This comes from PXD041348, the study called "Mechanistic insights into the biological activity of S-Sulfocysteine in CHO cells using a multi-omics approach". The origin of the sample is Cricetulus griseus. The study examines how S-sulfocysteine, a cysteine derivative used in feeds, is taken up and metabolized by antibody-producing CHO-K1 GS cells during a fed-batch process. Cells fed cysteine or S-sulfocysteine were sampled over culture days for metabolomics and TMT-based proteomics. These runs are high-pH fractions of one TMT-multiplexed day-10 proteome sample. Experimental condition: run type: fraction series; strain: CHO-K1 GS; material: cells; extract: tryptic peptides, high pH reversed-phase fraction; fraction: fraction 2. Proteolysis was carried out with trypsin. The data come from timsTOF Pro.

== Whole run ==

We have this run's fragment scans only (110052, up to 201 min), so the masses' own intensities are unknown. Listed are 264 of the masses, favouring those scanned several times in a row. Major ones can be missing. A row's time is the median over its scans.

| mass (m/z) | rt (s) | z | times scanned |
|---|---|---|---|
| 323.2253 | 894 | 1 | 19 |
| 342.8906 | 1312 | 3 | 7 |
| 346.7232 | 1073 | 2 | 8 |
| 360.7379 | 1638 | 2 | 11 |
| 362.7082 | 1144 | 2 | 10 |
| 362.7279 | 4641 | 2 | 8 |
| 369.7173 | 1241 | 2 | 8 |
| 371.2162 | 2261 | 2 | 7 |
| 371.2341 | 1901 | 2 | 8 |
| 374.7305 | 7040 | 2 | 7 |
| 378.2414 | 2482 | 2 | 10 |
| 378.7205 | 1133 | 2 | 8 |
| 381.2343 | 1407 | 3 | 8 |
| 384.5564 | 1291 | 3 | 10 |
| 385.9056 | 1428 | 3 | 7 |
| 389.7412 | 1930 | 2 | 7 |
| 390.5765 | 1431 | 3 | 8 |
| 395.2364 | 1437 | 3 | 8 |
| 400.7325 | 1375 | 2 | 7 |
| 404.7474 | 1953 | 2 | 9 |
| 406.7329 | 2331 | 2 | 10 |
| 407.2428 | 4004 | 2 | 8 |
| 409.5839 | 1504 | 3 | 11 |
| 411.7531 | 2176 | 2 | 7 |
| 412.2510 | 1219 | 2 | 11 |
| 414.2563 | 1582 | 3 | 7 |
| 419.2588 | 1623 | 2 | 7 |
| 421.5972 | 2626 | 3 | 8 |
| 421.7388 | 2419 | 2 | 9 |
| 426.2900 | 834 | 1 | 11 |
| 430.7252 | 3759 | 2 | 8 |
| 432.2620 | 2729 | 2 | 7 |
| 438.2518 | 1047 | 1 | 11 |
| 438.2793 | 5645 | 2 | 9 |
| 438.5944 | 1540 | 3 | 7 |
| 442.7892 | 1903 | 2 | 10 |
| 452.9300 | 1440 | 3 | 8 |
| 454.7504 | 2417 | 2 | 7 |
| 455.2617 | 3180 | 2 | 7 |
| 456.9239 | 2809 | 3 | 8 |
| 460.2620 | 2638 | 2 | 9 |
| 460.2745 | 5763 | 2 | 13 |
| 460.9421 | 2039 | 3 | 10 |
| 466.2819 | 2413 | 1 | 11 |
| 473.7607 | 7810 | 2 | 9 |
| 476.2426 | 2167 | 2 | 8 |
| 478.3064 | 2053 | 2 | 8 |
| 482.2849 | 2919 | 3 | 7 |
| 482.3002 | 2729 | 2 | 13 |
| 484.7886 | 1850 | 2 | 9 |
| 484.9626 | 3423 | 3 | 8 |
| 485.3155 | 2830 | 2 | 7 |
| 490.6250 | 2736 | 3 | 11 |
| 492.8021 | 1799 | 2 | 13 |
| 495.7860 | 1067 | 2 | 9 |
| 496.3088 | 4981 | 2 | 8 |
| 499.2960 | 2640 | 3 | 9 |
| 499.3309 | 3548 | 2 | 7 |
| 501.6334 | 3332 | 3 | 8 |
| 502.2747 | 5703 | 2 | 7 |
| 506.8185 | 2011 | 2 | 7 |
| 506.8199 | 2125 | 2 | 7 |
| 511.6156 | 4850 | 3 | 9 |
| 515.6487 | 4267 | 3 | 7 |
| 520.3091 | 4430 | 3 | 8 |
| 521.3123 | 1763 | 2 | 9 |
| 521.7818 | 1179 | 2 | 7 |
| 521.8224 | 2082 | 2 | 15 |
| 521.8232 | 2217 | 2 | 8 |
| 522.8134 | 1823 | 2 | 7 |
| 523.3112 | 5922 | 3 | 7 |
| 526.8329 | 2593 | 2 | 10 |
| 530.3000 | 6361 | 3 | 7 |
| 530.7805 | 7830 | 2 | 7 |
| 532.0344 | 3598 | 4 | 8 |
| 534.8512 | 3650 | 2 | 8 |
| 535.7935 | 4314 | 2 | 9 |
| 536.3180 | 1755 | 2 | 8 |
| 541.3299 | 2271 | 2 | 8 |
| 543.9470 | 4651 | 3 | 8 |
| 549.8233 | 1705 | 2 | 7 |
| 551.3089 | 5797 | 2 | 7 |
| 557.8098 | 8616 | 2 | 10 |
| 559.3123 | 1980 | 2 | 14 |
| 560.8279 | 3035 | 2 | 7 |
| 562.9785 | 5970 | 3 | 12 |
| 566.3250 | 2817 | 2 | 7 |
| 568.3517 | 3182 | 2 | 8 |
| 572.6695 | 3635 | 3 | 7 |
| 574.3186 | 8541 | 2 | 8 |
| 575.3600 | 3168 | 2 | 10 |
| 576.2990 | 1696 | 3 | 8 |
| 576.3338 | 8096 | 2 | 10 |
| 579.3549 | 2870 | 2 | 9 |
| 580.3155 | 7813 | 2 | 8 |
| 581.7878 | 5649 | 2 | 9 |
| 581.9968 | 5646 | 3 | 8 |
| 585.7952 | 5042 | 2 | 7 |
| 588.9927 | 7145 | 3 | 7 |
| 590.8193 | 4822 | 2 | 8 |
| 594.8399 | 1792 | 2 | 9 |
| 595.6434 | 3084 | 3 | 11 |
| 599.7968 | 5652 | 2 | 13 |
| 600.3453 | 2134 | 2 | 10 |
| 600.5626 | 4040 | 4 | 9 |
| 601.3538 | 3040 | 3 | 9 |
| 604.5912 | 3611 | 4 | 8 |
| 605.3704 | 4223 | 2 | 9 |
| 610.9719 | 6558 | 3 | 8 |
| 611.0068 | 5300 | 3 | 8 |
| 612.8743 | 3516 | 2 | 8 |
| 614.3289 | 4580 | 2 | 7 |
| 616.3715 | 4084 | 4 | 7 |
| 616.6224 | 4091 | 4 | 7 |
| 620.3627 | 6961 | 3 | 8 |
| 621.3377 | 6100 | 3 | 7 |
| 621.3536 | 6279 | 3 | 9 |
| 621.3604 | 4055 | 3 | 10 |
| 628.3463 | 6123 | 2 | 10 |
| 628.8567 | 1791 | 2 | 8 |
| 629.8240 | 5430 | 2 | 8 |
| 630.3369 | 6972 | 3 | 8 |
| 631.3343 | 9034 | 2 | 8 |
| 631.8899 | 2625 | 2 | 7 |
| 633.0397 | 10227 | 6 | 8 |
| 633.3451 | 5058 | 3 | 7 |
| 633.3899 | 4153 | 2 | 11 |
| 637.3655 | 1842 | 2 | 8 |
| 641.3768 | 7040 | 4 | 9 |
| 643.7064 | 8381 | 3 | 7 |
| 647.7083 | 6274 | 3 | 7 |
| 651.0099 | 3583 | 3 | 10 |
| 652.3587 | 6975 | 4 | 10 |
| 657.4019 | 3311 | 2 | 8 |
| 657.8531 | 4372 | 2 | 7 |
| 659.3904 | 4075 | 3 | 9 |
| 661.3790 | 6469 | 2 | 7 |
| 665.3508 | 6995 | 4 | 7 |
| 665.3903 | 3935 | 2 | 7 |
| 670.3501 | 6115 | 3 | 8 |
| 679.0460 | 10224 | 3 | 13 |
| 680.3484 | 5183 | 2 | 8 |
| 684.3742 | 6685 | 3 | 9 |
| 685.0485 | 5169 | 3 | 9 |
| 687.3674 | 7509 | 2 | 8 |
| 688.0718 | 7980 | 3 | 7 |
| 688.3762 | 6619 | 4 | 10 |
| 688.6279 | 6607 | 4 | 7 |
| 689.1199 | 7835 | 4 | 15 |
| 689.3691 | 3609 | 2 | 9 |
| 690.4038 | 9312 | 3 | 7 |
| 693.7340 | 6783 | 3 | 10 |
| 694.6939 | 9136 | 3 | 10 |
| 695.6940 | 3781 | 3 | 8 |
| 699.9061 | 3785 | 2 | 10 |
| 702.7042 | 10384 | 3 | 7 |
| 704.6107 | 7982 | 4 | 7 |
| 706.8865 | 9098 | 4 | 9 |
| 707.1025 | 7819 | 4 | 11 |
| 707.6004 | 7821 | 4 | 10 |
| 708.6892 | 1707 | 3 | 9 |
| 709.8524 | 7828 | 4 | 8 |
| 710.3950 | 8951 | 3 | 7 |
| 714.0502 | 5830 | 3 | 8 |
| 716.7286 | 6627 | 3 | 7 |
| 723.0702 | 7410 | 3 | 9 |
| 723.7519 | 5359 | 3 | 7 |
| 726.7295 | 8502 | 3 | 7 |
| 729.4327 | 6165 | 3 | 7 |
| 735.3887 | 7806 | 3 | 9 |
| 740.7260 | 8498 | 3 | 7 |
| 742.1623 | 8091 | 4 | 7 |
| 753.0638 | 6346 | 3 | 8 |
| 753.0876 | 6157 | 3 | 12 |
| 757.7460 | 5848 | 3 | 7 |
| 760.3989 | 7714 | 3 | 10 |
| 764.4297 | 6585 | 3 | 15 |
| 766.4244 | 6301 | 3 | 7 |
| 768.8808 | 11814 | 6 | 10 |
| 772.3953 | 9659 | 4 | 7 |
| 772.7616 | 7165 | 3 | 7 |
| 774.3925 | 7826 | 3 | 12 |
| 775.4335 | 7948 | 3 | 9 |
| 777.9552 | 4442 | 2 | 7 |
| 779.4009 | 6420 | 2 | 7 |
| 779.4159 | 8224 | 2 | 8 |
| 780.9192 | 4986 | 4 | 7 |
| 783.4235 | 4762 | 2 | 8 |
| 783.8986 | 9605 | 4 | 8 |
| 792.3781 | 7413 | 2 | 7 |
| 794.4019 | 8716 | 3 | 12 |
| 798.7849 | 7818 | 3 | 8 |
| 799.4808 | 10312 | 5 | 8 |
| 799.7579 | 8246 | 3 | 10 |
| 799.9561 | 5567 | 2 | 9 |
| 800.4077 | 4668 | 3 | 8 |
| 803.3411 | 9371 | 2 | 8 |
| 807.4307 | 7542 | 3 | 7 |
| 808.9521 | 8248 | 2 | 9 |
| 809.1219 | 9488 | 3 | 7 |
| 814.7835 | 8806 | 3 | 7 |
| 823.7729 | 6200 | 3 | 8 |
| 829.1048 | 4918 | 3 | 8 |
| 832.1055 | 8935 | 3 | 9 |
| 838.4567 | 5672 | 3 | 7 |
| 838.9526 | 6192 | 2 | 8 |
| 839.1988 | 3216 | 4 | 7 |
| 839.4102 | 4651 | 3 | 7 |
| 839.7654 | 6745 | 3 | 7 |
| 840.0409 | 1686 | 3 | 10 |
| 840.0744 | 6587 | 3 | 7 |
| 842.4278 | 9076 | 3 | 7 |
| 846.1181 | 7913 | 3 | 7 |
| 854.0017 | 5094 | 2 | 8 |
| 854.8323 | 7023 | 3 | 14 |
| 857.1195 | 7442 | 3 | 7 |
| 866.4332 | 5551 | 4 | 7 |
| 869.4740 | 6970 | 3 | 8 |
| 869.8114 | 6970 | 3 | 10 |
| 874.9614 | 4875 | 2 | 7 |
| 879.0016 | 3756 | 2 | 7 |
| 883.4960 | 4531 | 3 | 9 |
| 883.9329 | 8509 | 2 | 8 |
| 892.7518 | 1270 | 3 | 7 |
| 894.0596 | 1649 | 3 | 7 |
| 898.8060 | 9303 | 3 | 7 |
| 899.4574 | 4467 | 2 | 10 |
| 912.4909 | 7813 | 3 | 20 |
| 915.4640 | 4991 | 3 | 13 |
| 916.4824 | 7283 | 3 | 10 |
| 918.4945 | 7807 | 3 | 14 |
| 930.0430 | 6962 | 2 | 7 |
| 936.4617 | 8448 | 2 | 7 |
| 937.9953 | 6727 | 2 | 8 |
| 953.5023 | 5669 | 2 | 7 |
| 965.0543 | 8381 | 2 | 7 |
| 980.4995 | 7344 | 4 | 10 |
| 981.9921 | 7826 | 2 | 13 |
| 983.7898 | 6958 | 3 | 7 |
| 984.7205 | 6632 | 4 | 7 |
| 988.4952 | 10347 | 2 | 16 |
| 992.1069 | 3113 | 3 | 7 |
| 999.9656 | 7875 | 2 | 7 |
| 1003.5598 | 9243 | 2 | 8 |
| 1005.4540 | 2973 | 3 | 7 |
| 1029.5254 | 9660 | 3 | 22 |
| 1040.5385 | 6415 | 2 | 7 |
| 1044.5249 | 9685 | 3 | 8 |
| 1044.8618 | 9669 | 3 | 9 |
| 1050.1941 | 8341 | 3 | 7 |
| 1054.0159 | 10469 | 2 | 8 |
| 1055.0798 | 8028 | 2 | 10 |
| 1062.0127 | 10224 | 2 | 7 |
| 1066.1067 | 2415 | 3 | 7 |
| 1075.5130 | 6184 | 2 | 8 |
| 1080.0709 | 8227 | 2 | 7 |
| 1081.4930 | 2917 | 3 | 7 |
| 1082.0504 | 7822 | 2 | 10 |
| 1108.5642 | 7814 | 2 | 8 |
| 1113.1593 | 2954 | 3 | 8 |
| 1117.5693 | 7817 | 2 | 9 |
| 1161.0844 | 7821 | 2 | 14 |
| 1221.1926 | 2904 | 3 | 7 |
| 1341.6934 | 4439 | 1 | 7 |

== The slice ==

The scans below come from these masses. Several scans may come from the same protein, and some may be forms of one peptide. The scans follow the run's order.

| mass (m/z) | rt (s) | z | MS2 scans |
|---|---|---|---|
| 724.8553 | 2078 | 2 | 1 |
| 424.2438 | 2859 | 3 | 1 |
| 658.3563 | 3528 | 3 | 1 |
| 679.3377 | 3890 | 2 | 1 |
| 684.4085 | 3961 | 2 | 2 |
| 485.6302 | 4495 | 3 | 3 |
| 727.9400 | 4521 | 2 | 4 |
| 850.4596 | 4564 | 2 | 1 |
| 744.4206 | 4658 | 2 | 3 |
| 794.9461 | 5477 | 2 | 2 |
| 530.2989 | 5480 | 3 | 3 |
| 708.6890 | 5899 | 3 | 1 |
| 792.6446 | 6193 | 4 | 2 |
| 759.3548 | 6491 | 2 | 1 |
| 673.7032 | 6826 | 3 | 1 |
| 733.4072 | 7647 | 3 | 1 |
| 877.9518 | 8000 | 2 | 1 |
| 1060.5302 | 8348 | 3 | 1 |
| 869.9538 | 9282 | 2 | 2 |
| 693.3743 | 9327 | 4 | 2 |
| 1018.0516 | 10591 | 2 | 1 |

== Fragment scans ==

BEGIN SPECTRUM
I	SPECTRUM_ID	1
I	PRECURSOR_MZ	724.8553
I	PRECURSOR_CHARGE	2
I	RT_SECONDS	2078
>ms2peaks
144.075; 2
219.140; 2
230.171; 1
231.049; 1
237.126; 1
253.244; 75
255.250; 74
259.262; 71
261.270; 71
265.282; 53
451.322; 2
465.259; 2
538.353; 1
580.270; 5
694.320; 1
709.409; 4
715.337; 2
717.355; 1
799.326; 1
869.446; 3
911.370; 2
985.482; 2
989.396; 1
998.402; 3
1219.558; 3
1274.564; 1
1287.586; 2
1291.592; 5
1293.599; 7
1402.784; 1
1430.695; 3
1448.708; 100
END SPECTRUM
Candidate peptides:
1. (+304.21)-C(+57.02)DC(+57.02)GNSK(+304.21) [90%]
Peaks accounted for:
451.322 → y1
538.353 → y2
580.270 → b2
709.409 → y4
869.446 → y5
911.370 → b5
998.402 → b6
1448.708 → p

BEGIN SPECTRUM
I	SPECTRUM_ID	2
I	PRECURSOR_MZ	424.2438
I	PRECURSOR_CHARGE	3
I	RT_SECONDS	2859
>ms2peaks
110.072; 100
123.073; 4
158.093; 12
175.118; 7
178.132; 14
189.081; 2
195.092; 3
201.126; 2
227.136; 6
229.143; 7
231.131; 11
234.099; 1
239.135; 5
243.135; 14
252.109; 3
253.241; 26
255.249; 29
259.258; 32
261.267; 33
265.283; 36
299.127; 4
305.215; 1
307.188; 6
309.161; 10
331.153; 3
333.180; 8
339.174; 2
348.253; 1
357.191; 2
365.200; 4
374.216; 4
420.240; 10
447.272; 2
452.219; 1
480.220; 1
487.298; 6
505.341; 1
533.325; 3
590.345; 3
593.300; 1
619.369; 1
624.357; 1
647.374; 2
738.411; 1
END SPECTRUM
Candidate peptides:
1. (+304.21)-DLGGHIQAR [99%]
Peaks accounted for:
110.072 → H immonium
158.093 → y1-NH3
175.118 → y1
252.109 → int(GGH)
305.215 → intact tag
357.191 → y3-NH3
374.216 → y3
420.240 → b1
487.298 → y4
533.325 → b2
590.345 → b3
619.369 → a4
624.357 → y5
647.374 → b4
738.411 → y7

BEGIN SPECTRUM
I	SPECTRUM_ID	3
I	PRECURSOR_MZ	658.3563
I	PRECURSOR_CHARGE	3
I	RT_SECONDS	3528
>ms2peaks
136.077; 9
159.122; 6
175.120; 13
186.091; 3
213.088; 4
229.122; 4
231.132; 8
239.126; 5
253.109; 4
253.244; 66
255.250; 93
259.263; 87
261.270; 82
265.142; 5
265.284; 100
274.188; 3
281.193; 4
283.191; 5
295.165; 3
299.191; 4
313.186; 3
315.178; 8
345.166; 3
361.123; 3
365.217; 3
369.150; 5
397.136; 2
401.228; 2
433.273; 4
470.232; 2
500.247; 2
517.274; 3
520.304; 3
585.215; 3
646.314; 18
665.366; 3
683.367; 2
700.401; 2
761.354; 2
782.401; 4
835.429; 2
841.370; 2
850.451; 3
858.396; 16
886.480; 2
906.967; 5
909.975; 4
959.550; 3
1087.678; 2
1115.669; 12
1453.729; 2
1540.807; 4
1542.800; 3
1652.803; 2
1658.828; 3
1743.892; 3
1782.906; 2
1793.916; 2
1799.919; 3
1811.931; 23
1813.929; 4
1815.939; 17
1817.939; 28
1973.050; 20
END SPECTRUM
Candidate peptides:
1. (+304.21)-QSYK(+304.21)PDENEVR [90%]
Peaks accounted for:
136.077 → Y immonium
175.120 → y1
274.188 → y2
433.273 → b1
500.247 → y4-NH3
517.274 → y4
520.304 → b2
646.314 → y5
665.366 → b3-H2O
683.367 → b3
761.354 → y6
841.370 → y7-NH3
850.451 → b9^2
858.396 → y7
1087.678 → a4
1115.669 → b4
1540.807 → y10
1973.050 → p

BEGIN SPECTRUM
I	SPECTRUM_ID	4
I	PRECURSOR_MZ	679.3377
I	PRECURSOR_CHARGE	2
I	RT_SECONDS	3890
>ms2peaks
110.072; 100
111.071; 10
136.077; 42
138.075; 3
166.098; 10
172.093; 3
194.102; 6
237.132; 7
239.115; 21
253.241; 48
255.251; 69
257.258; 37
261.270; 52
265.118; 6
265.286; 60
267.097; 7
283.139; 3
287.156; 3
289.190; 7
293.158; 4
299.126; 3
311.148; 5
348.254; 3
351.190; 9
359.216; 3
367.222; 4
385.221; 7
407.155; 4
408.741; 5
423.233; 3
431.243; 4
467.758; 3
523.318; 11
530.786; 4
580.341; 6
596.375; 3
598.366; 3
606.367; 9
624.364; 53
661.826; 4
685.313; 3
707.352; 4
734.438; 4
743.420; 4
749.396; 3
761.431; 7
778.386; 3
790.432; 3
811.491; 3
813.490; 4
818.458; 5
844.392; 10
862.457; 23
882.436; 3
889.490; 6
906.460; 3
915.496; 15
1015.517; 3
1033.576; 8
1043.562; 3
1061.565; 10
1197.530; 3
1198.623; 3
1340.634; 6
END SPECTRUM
Candidate peptides:
1. (+304.21)-AFTHTAQYD [98%]
Peaks accounted for:
110.072 → H immonium
136.077 → Y immonium
348.254 → a1
407.155 → y3-H2O
523.318 → b2
596.375 → a3
624.364 → b3
915.496 → b6-H2O
1033.576 → a7
1043.562 → b7-H2O
1061.565 → b7

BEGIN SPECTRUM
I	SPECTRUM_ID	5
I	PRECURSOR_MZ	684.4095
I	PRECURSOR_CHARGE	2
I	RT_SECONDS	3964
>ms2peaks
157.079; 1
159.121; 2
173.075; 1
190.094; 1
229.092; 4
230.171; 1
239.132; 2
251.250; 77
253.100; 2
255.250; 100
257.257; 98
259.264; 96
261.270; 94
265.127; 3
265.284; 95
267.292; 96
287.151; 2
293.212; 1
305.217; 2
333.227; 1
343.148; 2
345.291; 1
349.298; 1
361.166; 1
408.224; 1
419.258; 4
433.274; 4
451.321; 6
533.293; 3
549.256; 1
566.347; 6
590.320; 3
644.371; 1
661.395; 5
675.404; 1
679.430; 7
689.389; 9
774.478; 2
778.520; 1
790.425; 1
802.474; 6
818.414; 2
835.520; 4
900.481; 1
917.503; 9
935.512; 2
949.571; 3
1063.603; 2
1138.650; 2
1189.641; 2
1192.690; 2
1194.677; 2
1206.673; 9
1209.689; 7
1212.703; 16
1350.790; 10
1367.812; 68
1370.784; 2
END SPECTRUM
Candidate peptides:
1. (+304.21)-NNGVIDK(+304.21) [90%]
Peaks accounted for:
305.217 → intact tag
419.258 → b1
451.321 → y1
533.293 → b2
566.347 → y2
590.320 → b3
661.395 → a4
675.404 → p-H2O^2
679.430 → y3
689.389 → b4
774.478 → a5
802.474 → b5
835.520 → y5
900.481 → b6-NH3
917.503 → b6
949.571 → y6
1367.812 → p

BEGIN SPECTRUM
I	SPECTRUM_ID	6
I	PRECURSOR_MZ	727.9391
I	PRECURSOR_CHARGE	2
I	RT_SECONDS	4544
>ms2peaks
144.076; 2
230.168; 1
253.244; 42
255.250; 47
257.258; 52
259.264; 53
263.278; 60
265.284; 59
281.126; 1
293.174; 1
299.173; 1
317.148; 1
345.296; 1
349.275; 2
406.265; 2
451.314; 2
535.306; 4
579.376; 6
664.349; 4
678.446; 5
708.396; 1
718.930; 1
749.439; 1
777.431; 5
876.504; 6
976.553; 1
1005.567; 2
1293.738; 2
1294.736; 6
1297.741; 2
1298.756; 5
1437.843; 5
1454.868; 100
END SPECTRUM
Candidate peptides:
1. (+304.21)-TEEIVQK(+304.21) [90%]
Peaks accounted for:
406.265 → b1
451.314 → y1
535.306 → b2
579.376 → y2
664.349 → b3
678.446 → y3
718.930 → p-H2O^2
749.439 → a4
777.431 → b4
876.504 → b5
1454.868 → p

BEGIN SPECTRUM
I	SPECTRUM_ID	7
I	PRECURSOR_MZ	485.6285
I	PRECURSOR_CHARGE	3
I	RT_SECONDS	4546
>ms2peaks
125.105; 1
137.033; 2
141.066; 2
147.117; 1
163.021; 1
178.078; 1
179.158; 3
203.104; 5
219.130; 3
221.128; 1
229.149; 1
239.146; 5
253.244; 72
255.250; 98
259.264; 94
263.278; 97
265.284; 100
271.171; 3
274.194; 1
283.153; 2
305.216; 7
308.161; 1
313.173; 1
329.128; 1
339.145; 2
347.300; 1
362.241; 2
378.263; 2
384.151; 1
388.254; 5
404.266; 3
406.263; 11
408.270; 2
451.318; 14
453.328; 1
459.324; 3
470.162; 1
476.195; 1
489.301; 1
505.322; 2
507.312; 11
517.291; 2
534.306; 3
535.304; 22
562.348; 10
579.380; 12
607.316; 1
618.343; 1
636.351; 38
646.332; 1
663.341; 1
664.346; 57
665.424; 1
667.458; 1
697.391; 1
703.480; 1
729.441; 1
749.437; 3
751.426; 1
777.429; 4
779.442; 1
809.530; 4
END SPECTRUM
Same neutral mass as scan 6, at another charge and at about the same time. Shared peaks include that scan's b1, b2, b3, b4, y1 and y2.
Candidate peptides:
1. (+304.21)-TEEIVQK(+304.21) [98%]
Peaks accounted for:
305.216 → intact tag
378.263 → a1
406.263 → b1
451.318 → y1
507.312 → a2
517.291 → b2-H2O
535.304 → b2
562.348 → y2-NH3
579.380 → y2
636.351 → a3
646.332 → b3-H2O
664.346 → b3
749.437 → a4
777.429 → b4

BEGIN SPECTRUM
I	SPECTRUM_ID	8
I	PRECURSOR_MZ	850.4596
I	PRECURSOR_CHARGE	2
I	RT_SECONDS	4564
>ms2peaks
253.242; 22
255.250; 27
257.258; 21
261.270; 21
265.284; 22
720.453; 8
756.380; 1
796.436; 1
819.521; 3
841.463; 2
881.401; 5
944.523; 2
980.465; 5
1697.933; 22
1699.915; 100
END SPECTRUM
Candidate peptides:
1. (+304.21)-SDVC(+57.02)DVPTAK(+304.21) [60%]
Peaks accounted for:
720.453 → y4
819.521 → y5
841.463 → p-H2O^2
881.401 → b5
980.465 → b6
1699.915 → p

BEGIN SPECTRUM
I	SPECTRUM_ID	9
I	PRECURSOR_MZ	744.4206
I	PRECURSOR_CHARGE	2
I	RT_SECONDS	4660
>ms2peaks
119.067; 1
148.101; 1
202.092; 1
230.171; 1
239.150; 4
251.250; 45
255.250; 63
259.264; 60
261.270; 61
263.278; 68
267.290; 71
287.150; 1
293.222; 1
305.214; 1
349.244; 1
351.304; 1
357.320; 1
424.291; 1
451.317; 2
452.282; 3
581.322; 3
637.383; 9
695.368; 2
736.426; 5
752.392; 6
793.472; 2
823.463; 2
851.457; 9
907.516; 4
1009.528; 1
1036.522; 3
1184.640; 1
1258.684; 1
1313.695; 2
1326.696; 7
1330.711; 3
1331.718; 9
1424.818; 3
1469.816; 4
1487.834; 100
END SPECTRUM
Candidate peptides:
1. (+304.21)-FENGVGEK(+304.21) [90%]
Peaks accounted for:
305.214 → intact tag
424.291 → a1
451.317 → y1
452.282 → b1
581.322 → b2
637.383 → y3
695.368 → b3
752.392 → b4
793.472 → y5
823.463 → a5
851.457 → b5
907.516 → y6
1487.834 → p

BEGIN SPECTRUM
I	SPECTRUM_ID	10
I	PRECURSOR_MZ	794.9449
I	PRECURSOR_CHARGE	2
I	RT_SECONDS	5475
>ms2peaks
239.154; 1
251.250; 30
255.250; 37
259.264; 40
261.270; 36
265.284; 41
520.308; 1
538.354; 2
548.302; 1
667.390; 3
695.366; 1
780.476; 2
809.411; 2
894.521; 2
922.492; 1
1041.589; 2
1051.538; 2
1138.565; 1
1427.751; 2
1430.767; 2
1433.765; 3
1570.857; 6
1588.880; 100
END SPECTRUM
Candidate peptides:
1. (+304.21)-NEFNLESK(+304.21) [90%]
Peaks accounted for:
520.308 → a2
538.354 → y2
548.302 → b2
667.390 → y3
695.366 → b3
780.476 → y4
809.411 → b4
894.521 → y5
922.492 → b5
1041.589 → y6
1051.538 → b6
1138.565 → b7
1588.880 → p

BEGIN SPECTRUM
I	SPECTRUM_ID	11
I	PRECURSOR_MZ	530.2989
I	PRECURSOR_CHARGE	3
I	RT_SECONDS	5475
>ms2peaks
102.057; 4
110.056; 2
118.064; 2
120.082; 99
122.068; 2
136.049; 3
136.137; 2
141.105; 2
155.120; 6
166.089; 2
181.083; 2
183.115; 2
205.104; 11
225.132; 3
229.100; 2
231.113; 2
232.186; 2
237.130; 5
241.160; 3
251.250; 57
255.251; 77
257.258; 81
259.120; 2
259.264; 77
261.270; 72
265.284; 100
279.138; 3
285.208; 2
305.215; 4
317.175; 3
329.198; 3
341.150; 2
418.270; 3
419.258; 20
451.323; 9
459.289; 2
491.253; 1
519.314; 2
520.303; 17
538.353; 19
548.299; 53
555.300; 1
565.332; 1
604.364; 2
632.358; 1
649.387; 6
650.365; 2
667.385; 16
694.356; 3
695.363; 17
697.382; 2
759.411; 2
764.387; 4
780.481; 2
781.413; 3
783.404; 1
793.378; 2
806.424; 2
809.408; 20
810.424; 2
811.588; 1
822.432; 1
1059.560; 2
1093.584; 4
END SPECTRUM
The same neutral mass as scan 10, in a different charge state and at about the same time. Shared peaks include that scan's b2, b3, b4, y2, y3 and y4.
Candidate peptides:
1. (+304.21)-NEFNLESK(+304.21) [99%]
Peaks accounted for:
120.082 → F immonium
305.215 → intact tag
419.258 → b1
451.323 → y1
520.303 → a2
538.353 → y2
548.299 → b2
649.387 → y3-H2O
650.365 → y3-NH3
667.385 → y3
695.363 → b3
780.481 → y4
781.413 → a4
809.408 → b4

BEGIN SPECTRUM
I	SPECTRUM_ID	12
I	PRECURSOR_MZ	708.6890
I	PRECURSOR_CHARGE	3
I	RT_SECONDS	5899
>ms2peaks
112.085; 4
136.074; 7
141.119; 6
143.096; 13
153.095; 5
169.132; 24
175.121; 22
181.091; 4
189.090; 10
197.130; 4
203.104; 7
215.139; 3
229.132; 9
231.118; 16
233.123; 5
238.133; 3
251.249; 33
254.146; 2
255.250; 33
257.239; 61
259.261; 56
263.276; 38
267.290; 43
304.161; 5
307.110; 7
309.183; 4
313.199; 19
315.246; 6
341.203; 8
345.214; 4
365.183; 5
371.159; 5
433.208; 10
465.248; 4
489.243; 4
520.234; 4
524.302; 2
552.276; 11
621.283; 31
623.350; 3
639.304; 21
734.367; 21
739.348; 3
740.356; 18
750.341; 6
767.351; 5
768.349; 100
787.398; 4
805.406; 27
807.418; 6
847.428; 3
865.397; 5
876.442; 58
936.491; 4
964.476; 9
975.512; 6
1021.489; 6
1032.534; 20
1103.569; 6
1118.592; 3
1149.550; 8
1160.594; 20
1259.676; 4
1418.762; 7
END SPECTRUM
Candidate peptides:
1. (+304.21)-C(+57.02)SSEPVGAGVAALTSEER [99%]
Peaks accounted for:
169.132 → int(PV-CO)
175.121 → y1
197.130 → int(PV)
215.139 → int(LT)
304.161 → y2
433.208 → y3
465.248 → b1
520.234 → y4
552.276 → b2
621.283 → y5
639.304 → b3
734.367 → y6
740.356 → a4
750.341 → b4-H2O
768.349 → b4
787.398 → y7-H2O
805.406 → y7
865.397 → b5
876.442 → y8
964.476 → b6
975.512 → y9
1021.489 → b7
1032.534 → y10
1103.569 → y11
1149.550 → b9
1160.594 → y12
1259.676 → y13

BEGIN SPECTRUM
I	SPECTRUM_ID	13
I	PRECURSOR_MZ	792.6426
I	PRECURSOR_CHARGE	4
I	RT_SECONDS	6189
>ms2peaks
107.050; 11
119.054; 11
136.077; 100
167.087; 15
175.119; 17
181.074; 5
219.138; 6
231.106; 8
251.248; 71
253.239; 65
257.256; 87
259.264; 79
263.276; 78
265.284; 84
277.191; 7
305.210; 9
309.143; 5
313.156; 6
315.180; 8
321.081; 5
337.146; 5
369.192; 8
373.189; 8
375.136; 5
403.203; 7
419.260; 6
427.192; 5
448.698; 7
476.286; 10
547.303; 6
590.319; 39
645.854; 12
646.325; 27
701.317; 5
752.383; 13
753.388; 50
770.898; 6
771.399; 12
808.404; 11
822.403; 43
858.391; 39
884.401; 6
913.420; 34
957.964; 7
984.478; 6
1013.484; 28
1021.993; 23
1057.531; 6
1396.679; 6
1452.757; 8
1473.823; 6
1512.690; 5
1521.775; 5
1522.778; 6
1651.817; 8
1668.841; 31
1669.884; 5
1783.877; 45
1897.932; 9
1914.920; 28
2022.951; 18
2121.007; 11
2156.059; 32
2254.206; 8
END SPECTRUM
Against scan 3, the neutral mass is about 1194.49 Da heavier. The peaks in common include that scan's y1, y5 and y7.
Candidate peptides:
1. (+304.21)-NGNYC(+57.02)VLQMDQSYK(+304.21)PDENEVR [99%]
Peaks accounted for:
136.077 → Y immonium
175.119 → y1
373.189 → int(C(+57.02)VL)
375.136 → int(QMD)
419.260 → b1
476.286 → b2
590.319 → b3
645.854 → y8^2
646.325 → y5
752.383 → y16^3
753.388 → b4
770.898 → y10^2
858.391 → y7
913.420 → b5
957.964 → y13^2
1013.484 → y14-NH3^2
1021.993 → y14^2
1522.778 → y10-H2O
1651.817 → y11-NH3
1668.841 → y11
1783.877 → y12
1914.920 → y13
2156.059 → y15

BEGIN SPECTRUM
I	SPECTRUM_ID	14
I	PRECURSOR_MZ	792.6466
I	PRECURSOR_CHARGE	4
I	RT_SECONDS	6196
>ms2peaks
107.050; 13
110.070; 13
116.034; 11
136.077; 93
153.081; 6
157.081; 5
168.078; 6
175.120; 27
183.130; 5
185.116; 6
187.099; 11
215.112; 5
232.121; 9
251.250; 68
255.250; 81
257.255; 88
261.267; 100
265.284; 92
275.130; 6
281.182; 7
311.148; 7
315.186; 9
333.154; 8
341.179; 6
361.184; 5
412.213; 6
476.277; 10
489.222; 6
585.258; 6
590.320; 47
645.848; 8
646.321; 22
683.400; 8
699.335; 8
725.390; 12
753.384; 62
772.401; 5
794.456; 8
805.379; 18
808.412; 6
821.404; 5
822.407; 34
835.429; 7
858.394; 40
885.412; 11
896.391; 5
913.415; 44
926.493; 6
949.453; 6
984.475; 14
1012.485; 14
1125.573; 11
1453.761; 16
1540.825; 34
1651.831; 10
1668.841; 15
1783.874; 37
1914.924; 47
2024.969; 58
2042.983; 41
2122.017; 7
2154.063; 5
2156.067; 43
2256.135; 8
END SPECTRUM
The same precursor as scan 13 and at about the same time. Shared peaks include scan 13's y1, y5, y7, y8^2, y11, y12, y13 and y15.
Candidate peptides:
1. (+304.21)-NGNYC(+57.02)VLQMDQSYK(+304.21)PDENEVR [90%]
Peaks accounted for:
136.077 → Y immonium
175.120 → y1
476.277 → b2
590.320 → b3
645.848 → y8^2
646.321 → y5
683.400 → int(SYK(+304.21))
725.390 → a4
753.384 → b4
858.394 → y7
896.391 → b5-NH3
913.415 → b5
949.453 → y13-NH3^2
1012.485 → b6
1125.573 → b7
1453.761 → y9
1651.831 → y11-NH3
1668.841 → y11
1783.874 → y12
1914.924 → y13
2024.969 → y14-H2O
2042.983 → y14
2156.067 → y15

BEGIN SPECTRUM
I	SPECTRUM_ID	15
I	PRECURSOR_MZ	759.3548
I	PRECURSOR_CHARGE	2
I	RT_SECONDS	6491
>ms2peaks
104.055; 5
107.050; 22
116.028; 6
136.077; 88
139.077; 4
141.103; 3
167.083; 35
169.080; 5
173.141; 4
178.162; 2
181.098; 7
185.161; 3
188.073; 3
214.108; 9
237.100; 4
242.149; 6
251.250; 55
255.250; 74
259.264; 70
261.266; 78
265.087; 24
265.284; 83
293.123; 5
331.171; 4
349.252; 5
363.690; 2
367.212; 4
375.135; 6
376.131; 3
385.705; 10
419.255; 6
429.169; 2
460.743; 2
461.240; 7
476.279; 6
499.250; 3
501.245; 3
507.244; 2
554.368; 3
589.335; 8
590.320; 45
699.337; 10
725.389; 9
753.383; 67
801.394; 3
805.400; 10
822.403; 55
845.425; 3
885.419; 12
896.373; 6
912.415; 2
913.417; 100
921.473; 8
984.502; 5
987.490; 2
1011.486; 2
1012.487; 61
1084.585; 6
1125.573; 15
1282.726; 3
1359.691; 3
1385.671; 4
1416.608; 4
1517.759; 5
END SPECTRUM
Against scan 13, the neutral mass is about 1649.85 Da lighter. The peaks in common include that scan's b1, b2, b3, b4 and b5.
Candidate peptides:
1. (+304.21)-NGNYC(+57.02)VLQMD [99%]
Peaks accounted for:
104.055 → M immonium
136.077 → Y immonium
265.087 → y2
375.135 → y3-H2O
419.255 → b1
476.279 → b2
590.320 → b3
725.389 → a4
753.383 → b4
885.419 → a5
896.373 → b5-NH3
913.417 → b5
1012.487 → b6
1125.573 → b7

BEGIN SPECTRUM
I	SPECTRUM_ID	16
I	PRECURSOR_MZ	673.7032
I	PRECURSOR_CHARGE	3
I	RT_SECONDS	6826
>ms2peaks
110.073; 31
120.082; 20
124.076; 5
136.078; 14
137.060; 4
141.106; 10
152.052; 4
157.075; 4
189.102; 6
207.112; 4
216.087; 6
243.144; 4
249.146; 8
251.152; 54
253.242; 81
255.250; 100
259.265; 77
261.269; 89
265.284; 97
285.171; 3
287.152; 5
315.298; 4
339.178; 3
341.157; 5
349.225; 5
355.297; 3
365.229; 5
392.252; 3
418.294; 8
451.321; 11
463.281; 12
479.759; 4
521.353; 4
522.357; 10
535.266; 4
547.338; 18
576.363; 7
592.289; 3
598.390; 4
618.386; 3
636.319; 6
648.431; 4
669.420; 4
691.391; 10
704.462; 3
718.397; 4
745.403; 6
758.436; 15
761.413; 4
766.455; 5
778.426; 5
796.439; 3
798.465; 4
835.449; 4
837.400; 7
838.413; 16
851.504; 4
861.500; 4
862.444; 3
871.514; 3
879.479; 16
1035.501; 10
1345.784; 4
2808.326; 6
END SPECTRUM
Candidate peptides:
1. (+304.21)-SALDSTNVEEAFK(+304.21) [90%]
Peaks accounted for:
120.082 → F immonium
392.252 → b1
451.321 → y1
463.281 → b2
576.363 → b3
598.390 → y2
669.420 → y3
691.391 → b4
778.426 → b5
798.465 → y4
879.479 → b6

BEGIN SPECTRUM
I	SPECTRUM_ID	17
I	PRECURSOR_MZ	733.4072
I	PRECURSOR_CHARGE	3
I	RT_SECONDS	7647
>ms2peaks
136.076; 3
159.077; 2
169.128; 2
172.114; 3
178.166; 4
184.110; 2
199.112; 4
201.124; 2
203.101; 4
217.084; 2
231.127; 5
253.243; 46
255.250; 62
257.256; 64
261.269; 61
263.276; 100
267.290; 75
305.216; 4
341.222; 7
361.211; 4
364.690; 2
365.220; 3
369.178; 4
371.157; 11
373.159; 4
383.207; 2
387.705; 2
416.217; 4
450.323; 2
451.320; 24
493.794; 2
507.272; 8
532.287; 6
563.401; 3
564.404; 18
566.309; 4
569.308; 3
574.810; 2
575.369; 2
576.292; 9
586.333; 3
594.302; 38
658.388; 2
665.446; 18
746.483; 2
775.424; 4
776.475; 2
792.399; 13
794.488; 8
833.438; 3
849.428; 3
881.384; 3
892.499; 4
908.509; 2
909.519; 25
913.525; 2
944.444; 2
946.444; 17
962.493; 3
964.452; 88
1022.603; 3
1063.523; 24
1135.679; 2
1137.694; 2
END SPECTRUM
Candidate peptides:
1. (+304.21)-SDSPTGDVLLDETLK(+304.21) [99%]
Peaks accounted for:
305.216 → intact tag
371.157 → int(PTGD)
451.320 → y1
507.272 → b2
564.404 → y2
566.309 → a3
576.292 → b3-H2O
594.302 → b3
665.446 → y3
776.475 → y4-H2O
792.399 → b5
794.488 → y4
849.428 → b6
892.499 → y5-NH3
909.519 → y5
946.444 → b7-H2O
964.452 → b7
1022.603 → y6
1063.523 → b8
1135.679 → y7

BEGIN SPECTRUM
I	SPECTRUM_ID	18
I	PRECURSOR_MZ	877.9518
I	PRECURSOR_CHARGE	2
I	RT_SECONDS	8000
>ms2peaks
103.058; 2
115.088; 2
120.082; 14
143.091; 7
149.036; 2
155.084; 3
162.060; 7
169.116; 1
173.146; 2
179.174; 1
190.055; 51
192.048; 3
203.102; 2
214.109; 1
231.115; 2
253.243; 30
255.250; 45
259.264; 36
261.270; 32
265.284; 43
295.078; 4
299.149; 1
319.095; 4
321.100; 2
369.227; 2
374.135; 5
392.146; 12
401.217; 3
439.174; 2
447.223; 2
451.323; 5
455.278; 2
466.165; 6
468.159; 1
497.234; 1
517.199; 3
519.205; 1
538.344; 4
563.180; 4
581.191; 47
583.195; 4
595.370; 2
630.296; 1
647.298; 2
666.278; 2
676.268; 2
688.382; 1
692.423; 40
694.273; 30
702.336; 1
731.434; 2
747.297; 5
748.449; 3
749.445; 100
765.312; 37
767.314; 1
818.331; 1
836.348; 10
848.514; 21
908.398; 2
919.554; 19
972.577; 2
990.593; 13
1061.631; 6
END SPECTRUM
Candidate peptides:
1. (+42.01)-M(+15.99)EFDLAAAVGPGSK(+304.21) [99%]
Peaks accounted for:
120.082 → F immonium
162.060 → a1
190.055 → b1
319.095 → b2
374.135 → int(EFD-H2O)
392.146 → int(EFD)
447.223 → int(FDLA)
451.323 → y1
466.165 → b3
538.344 → y2
563.180 → b4-H2O
581.191 → b4
595.370 → y3
666.278 → a5
676.268 → b5-H2O
692.423 → y4
694.273 → b5
731.434 → y5-H2O
747.297 → b6-H2O
749.445 → y5
765.312 → b6
818.331 → b7-H2O
836.348 → b7
848.514 → y6
919.554 → y7
972.577 → y8-H2O
990.593 → y8
1061.631 → y9

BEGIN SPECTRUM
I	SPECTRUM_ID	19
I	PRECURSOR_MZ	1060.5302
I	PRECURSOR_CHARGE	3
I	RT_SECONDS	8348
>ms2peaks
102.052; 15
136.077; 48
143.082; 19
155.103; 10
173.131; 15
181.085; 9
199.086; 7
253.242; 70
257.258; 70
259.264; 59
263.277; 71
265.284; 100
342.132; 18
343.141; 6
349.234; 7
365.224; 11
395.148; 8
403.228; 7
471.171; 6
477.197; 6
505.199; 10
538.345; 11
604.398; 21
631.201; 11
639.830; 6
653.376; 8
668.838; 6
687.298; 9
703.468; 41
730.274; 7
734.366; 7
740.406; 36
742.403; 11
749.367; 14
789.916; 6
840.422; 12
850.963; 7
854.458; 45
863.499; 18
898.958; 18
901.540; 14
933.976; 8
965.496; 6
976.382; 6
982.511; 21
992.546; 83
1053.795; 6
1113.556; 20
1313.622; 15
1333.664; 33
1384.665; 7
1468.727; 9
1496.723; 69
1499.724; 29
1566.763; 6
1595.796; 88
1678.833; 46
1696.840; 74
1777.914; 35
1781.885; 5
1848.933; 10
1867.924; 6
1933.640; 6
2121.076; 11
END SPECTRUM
Candidate peptides:
1. (+304.21)-VTVVC(+57.02)EPEDYVTVAAEMQNSDSK(+304.21) [99%]
Peaks accounted for:
136.077 → Y immonium
143.082 → int(AA)
342.132 → int(PED)
471.171 → int(EPED)
538.345 → y2
604.398 → b3
653.376 → y3
703.468 → b4
740.406 → y4
854.458 → y5
863.499 → b5
965.496 → y6-NH3
982.511 → y6
992.546 → b6
1113.556 → y7
1313.622 → y9
1333.664 → b9
1384.665 → y10
1468.727 → a10
1496.723 → b10
1566.763 → y12-H2O
1595.796 → b11
1678.833 → b12-H2O
1696.840 → b12
1777.914 → b13-H2O
1848.933 → b14-H2O

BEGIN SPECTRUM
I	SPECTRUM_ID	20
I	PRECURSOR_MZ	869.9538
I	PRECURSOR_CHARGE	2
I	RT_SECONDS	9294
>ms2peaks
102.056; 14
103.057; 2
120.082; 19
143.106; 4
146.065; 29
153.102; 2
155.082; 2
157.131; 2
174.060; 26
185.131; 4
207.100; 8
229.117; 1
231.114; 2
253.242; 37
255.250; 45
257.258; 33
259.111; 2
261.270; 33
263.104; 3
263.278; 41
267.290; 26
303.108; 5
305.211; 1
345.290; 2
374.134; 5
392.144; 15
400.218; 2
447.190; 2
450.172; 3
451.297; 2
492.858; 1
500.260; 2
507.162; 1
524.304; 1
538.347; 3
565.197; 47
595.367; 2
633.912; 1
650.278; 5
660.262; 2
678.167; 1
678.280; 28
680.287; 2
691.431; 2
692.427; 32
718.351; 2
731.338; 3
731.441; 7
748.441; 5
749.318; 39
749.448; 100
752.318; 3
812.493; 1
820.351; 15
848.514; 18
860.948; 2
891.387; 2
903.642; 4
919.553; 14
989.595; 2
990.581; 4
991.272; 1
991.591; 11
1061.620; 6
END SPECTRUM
Against scan 18, the neutral mass is about 16.00 Da lighter. Recurring here: scan 18's y2, y3, y4, y5, y6, y7, y8 and y9. Shifted by that mass: scan 18's b1 to 174.060, b3 to 450.172, b4 to 565.197, b5 to 678.280, b6 to 749.318.
Candidate peptides:
1. (+42.01)-MEFDLAAAVGPGSK(+304.21) [99%]
Peaks accounted for:
102.056 → E immonium
120.082 → F immonium
146.065 → a1
155.082 → int(GP)
174.060 → b1
229.117 → int(DL)
263.104 → int(FD)
374.134 → int(EFD-H2O)
392.144 → int(EFD)
450.172 → b3
538.347 → y2
565.197 → b4
595.367 → y3
660.262 → b5-H2O
678.280 → b5
692.427 → y4
731.441 → y5-H2O
749.318 → b6
749.448 → y5
820.351 → b7
848.514 → y6
860.948 → p-H2O^2
891.387 → b8
919.553 → y7
990.581 → y8
1061.620 → y9

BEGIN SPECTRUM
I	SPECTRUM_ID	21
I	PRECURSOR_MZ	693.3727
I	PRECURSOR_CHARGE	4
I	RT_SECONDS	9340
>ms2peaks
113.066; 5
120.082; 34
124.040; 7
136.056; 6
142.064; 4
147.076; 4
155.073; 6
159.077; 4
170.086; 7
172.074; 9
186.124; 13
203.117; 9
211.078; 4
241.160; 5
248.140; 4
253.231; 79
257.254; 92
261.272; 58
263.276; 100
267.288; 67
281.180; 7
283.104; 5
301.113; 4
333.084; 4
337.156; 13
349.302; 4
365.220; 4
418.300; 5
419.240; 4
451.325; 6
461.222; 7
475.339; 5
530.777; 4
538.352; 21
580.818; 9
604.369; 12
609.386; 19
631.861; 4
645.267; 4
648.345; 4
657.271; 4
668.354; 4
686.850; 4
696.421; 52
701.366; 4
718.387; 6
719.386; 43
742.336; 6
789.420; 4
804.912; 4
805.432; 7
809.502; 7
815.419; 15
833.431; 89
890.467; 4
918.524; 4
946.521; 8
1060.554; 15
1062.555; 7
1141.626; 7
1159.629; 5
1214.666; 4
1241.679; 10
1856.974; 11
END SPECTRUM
Candidate peptides: no confident match
Part of the spectrum fits: (+304.21)-LGEDNINVVEGNEQFISASK(+304.21) [z=4] - y2 538.352, y3 609.386, y4 696.421, b4 719.386, y5 809.502, b5 833.431, b6 946.521, b7 1060.554, b8 1159.629

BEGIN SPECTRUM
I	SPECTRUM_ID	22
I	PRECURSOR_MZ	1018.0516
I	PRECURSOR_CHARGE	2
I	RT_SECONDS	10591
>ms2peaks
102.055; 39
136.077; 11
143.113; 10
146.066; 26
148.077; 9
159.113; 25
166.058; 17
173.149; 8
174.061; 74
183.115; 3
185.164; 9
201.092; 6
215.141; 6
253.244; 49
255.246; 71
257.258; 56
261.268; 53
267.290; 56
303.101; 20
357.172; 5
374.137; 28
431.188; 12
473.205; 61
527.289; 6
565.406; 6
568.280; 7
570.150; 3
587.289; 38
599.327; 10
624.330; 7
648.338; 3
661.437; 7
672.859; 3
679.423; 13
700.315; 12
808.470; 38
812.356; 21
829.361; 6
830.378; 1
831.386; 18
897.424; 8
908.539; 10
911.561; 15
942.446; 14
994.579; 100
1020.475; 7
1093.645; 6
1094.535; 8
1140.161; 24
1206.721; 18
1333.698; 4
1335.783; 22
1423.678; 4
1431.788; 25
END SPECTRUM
Candidate peptides:
1. (+42.01)-MEAVLNELVSVEDLK(+304.21) [99%]
Peaks accounted for:
102.055 → E immonium
146.066 → a1
174.061 → b1
303.101 → b2
374.137 → b3
473.205 → b4
568.280 → b5-H2O
679.423 → y3
808.470 → y4
812.356 → b7-NH3
829.361 → b7
942.446 → b8
994.579 → y6
1093.645 → y7
1206.721 → y8
1335.783 → y9
1431.788 → y10-H2O

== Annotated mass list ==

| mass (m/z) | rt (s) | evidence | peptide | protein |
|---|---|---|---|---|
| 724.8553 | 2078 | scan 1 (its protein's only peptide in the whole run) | (+304.21)-C(+57.02)DC(+57.02)GNSK(+304.21) | Ubr7 (rests on one peptide) |
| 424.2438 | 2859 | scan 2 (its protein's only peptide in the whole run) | (+304.21)-DLGGHIQAR | SAR1B (rests on one peptide) |
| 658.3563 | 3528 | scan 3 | (+304.21)-QSYK(+304.21)PDENEVR | Atic |
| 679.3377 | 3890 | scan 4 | (+304.21)-AFTHTAQYD | Atic |
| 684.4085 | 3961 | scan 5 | (+304.21)-NNGVIDK(+304.21) | Atic |
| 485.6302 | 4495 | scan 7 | (+304.21)-TEEIVQK(+304.21) | Peroxisomal carnitine O-octanoyltransferase (A0A061IKE6) |
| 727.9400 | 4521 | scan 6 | (+304.21)-TEEIVQK(+304.21) | Peroxisomal carnitine O-octanoyltransferase (A0A061IKE6) |
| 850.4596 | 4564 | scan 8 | (+304.21)-SDVC(+57.02)DVPTAK(+304.21) (uncertain) | Atic, if the peptide is right |
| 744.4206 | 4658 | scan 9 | (+304.21)-FENGVGEK(+304.21) | Peroxisomal carnitine O-octanoyltransferase (A0A061IKE6) |
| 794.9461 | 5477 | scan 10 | (+304.21)-NEFNLESK(+304.21) | E3 ubiquitin-protein ligase MARCHF2 (A0A061I041) |
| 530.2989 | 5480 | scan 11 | (+304.21)-NEFNLESK(+304.21) | E3 ubiquitin-protein ligase MARCHF2 (A0A061I041) |
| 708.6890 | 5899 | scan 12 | (+304.21)-C(+57.02)SSEPVGAGVAALTSEER | Peroxisomal carnitine O-octanoyltransferase (A0A061IKE6) |
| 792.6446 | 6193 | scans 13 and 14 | (+304.21)-NGNYC(+57.02)VLQMDQSYK(+304.21)PDENEVR | Atic |
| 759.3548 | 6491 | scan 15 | (+304.21)-NGNYC(+57.02)VLQMD | Atic |
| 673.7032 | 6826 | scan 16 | (+304.21)-SALDSTNVEEAFK(+304.21) | E3 ubiquitin-protein ligase MARCHF2 (A0A061I041) |
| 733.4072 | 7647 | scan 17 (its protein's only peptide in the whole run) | (+304.21)-SDSPTGDVLLDETLK(+304.21) | Golph3l (rests on one peptide) |
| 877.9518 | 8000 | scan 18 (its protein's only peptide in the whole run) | (+42.01)-M(+15.99)EFDLAAAVGPGSK(+304.21) | Immortalization up-regulated protein-like (A0A8C2QHI2) (rests on one peptide) |
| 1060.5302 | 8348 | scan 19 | (+304.21)-VTVVC(+57.02)EPEDYVTVAAEMQNSDSK(+304.21) | Atic |
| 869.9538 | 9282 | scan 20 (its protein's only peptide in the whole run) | (+42.01)-MEFDLAAAVGPGSK(+304.21) | Immortalization up-regulated protein-like (A0A8C2QHI2) (rests on one peptide) |
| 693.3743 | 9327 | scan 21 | unknown | - |
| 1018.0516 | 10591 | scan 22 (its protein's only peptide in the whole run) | (+42.01)-MEAVLNELVSVEDLK(+304.21) | Mitochondrial fission 1 protein (A0A061I7Q0) (rests on one peptide) |

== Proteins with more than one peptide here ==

- Scans 3, 4, 5, 13, 14, 15 and 19: 6 peptides of Bifunctional purine biosynthesis protein ATIC (Atic, G3I1V4). These scans cover residues 142-164, 178-186, 359-379 and 391-397 of its 592 residues. Scan 8 may belong here too.
- Scans 6, 7, 9 and 12: 3 peptides of Peroxisomal carnitine O-octanoyltransferase (H671_1g3423, A0A061IKE6). These scans cover residues 243-257 and 420-437 of its 804 residues.
- Scans 10, 11 and 16: 2 peptides of E3 ubiquitin-protein ligase MARCHF2 (H671_5g13701, A0A061I041). These scans cover residues 34-41 and 154-166 of its 481 residues.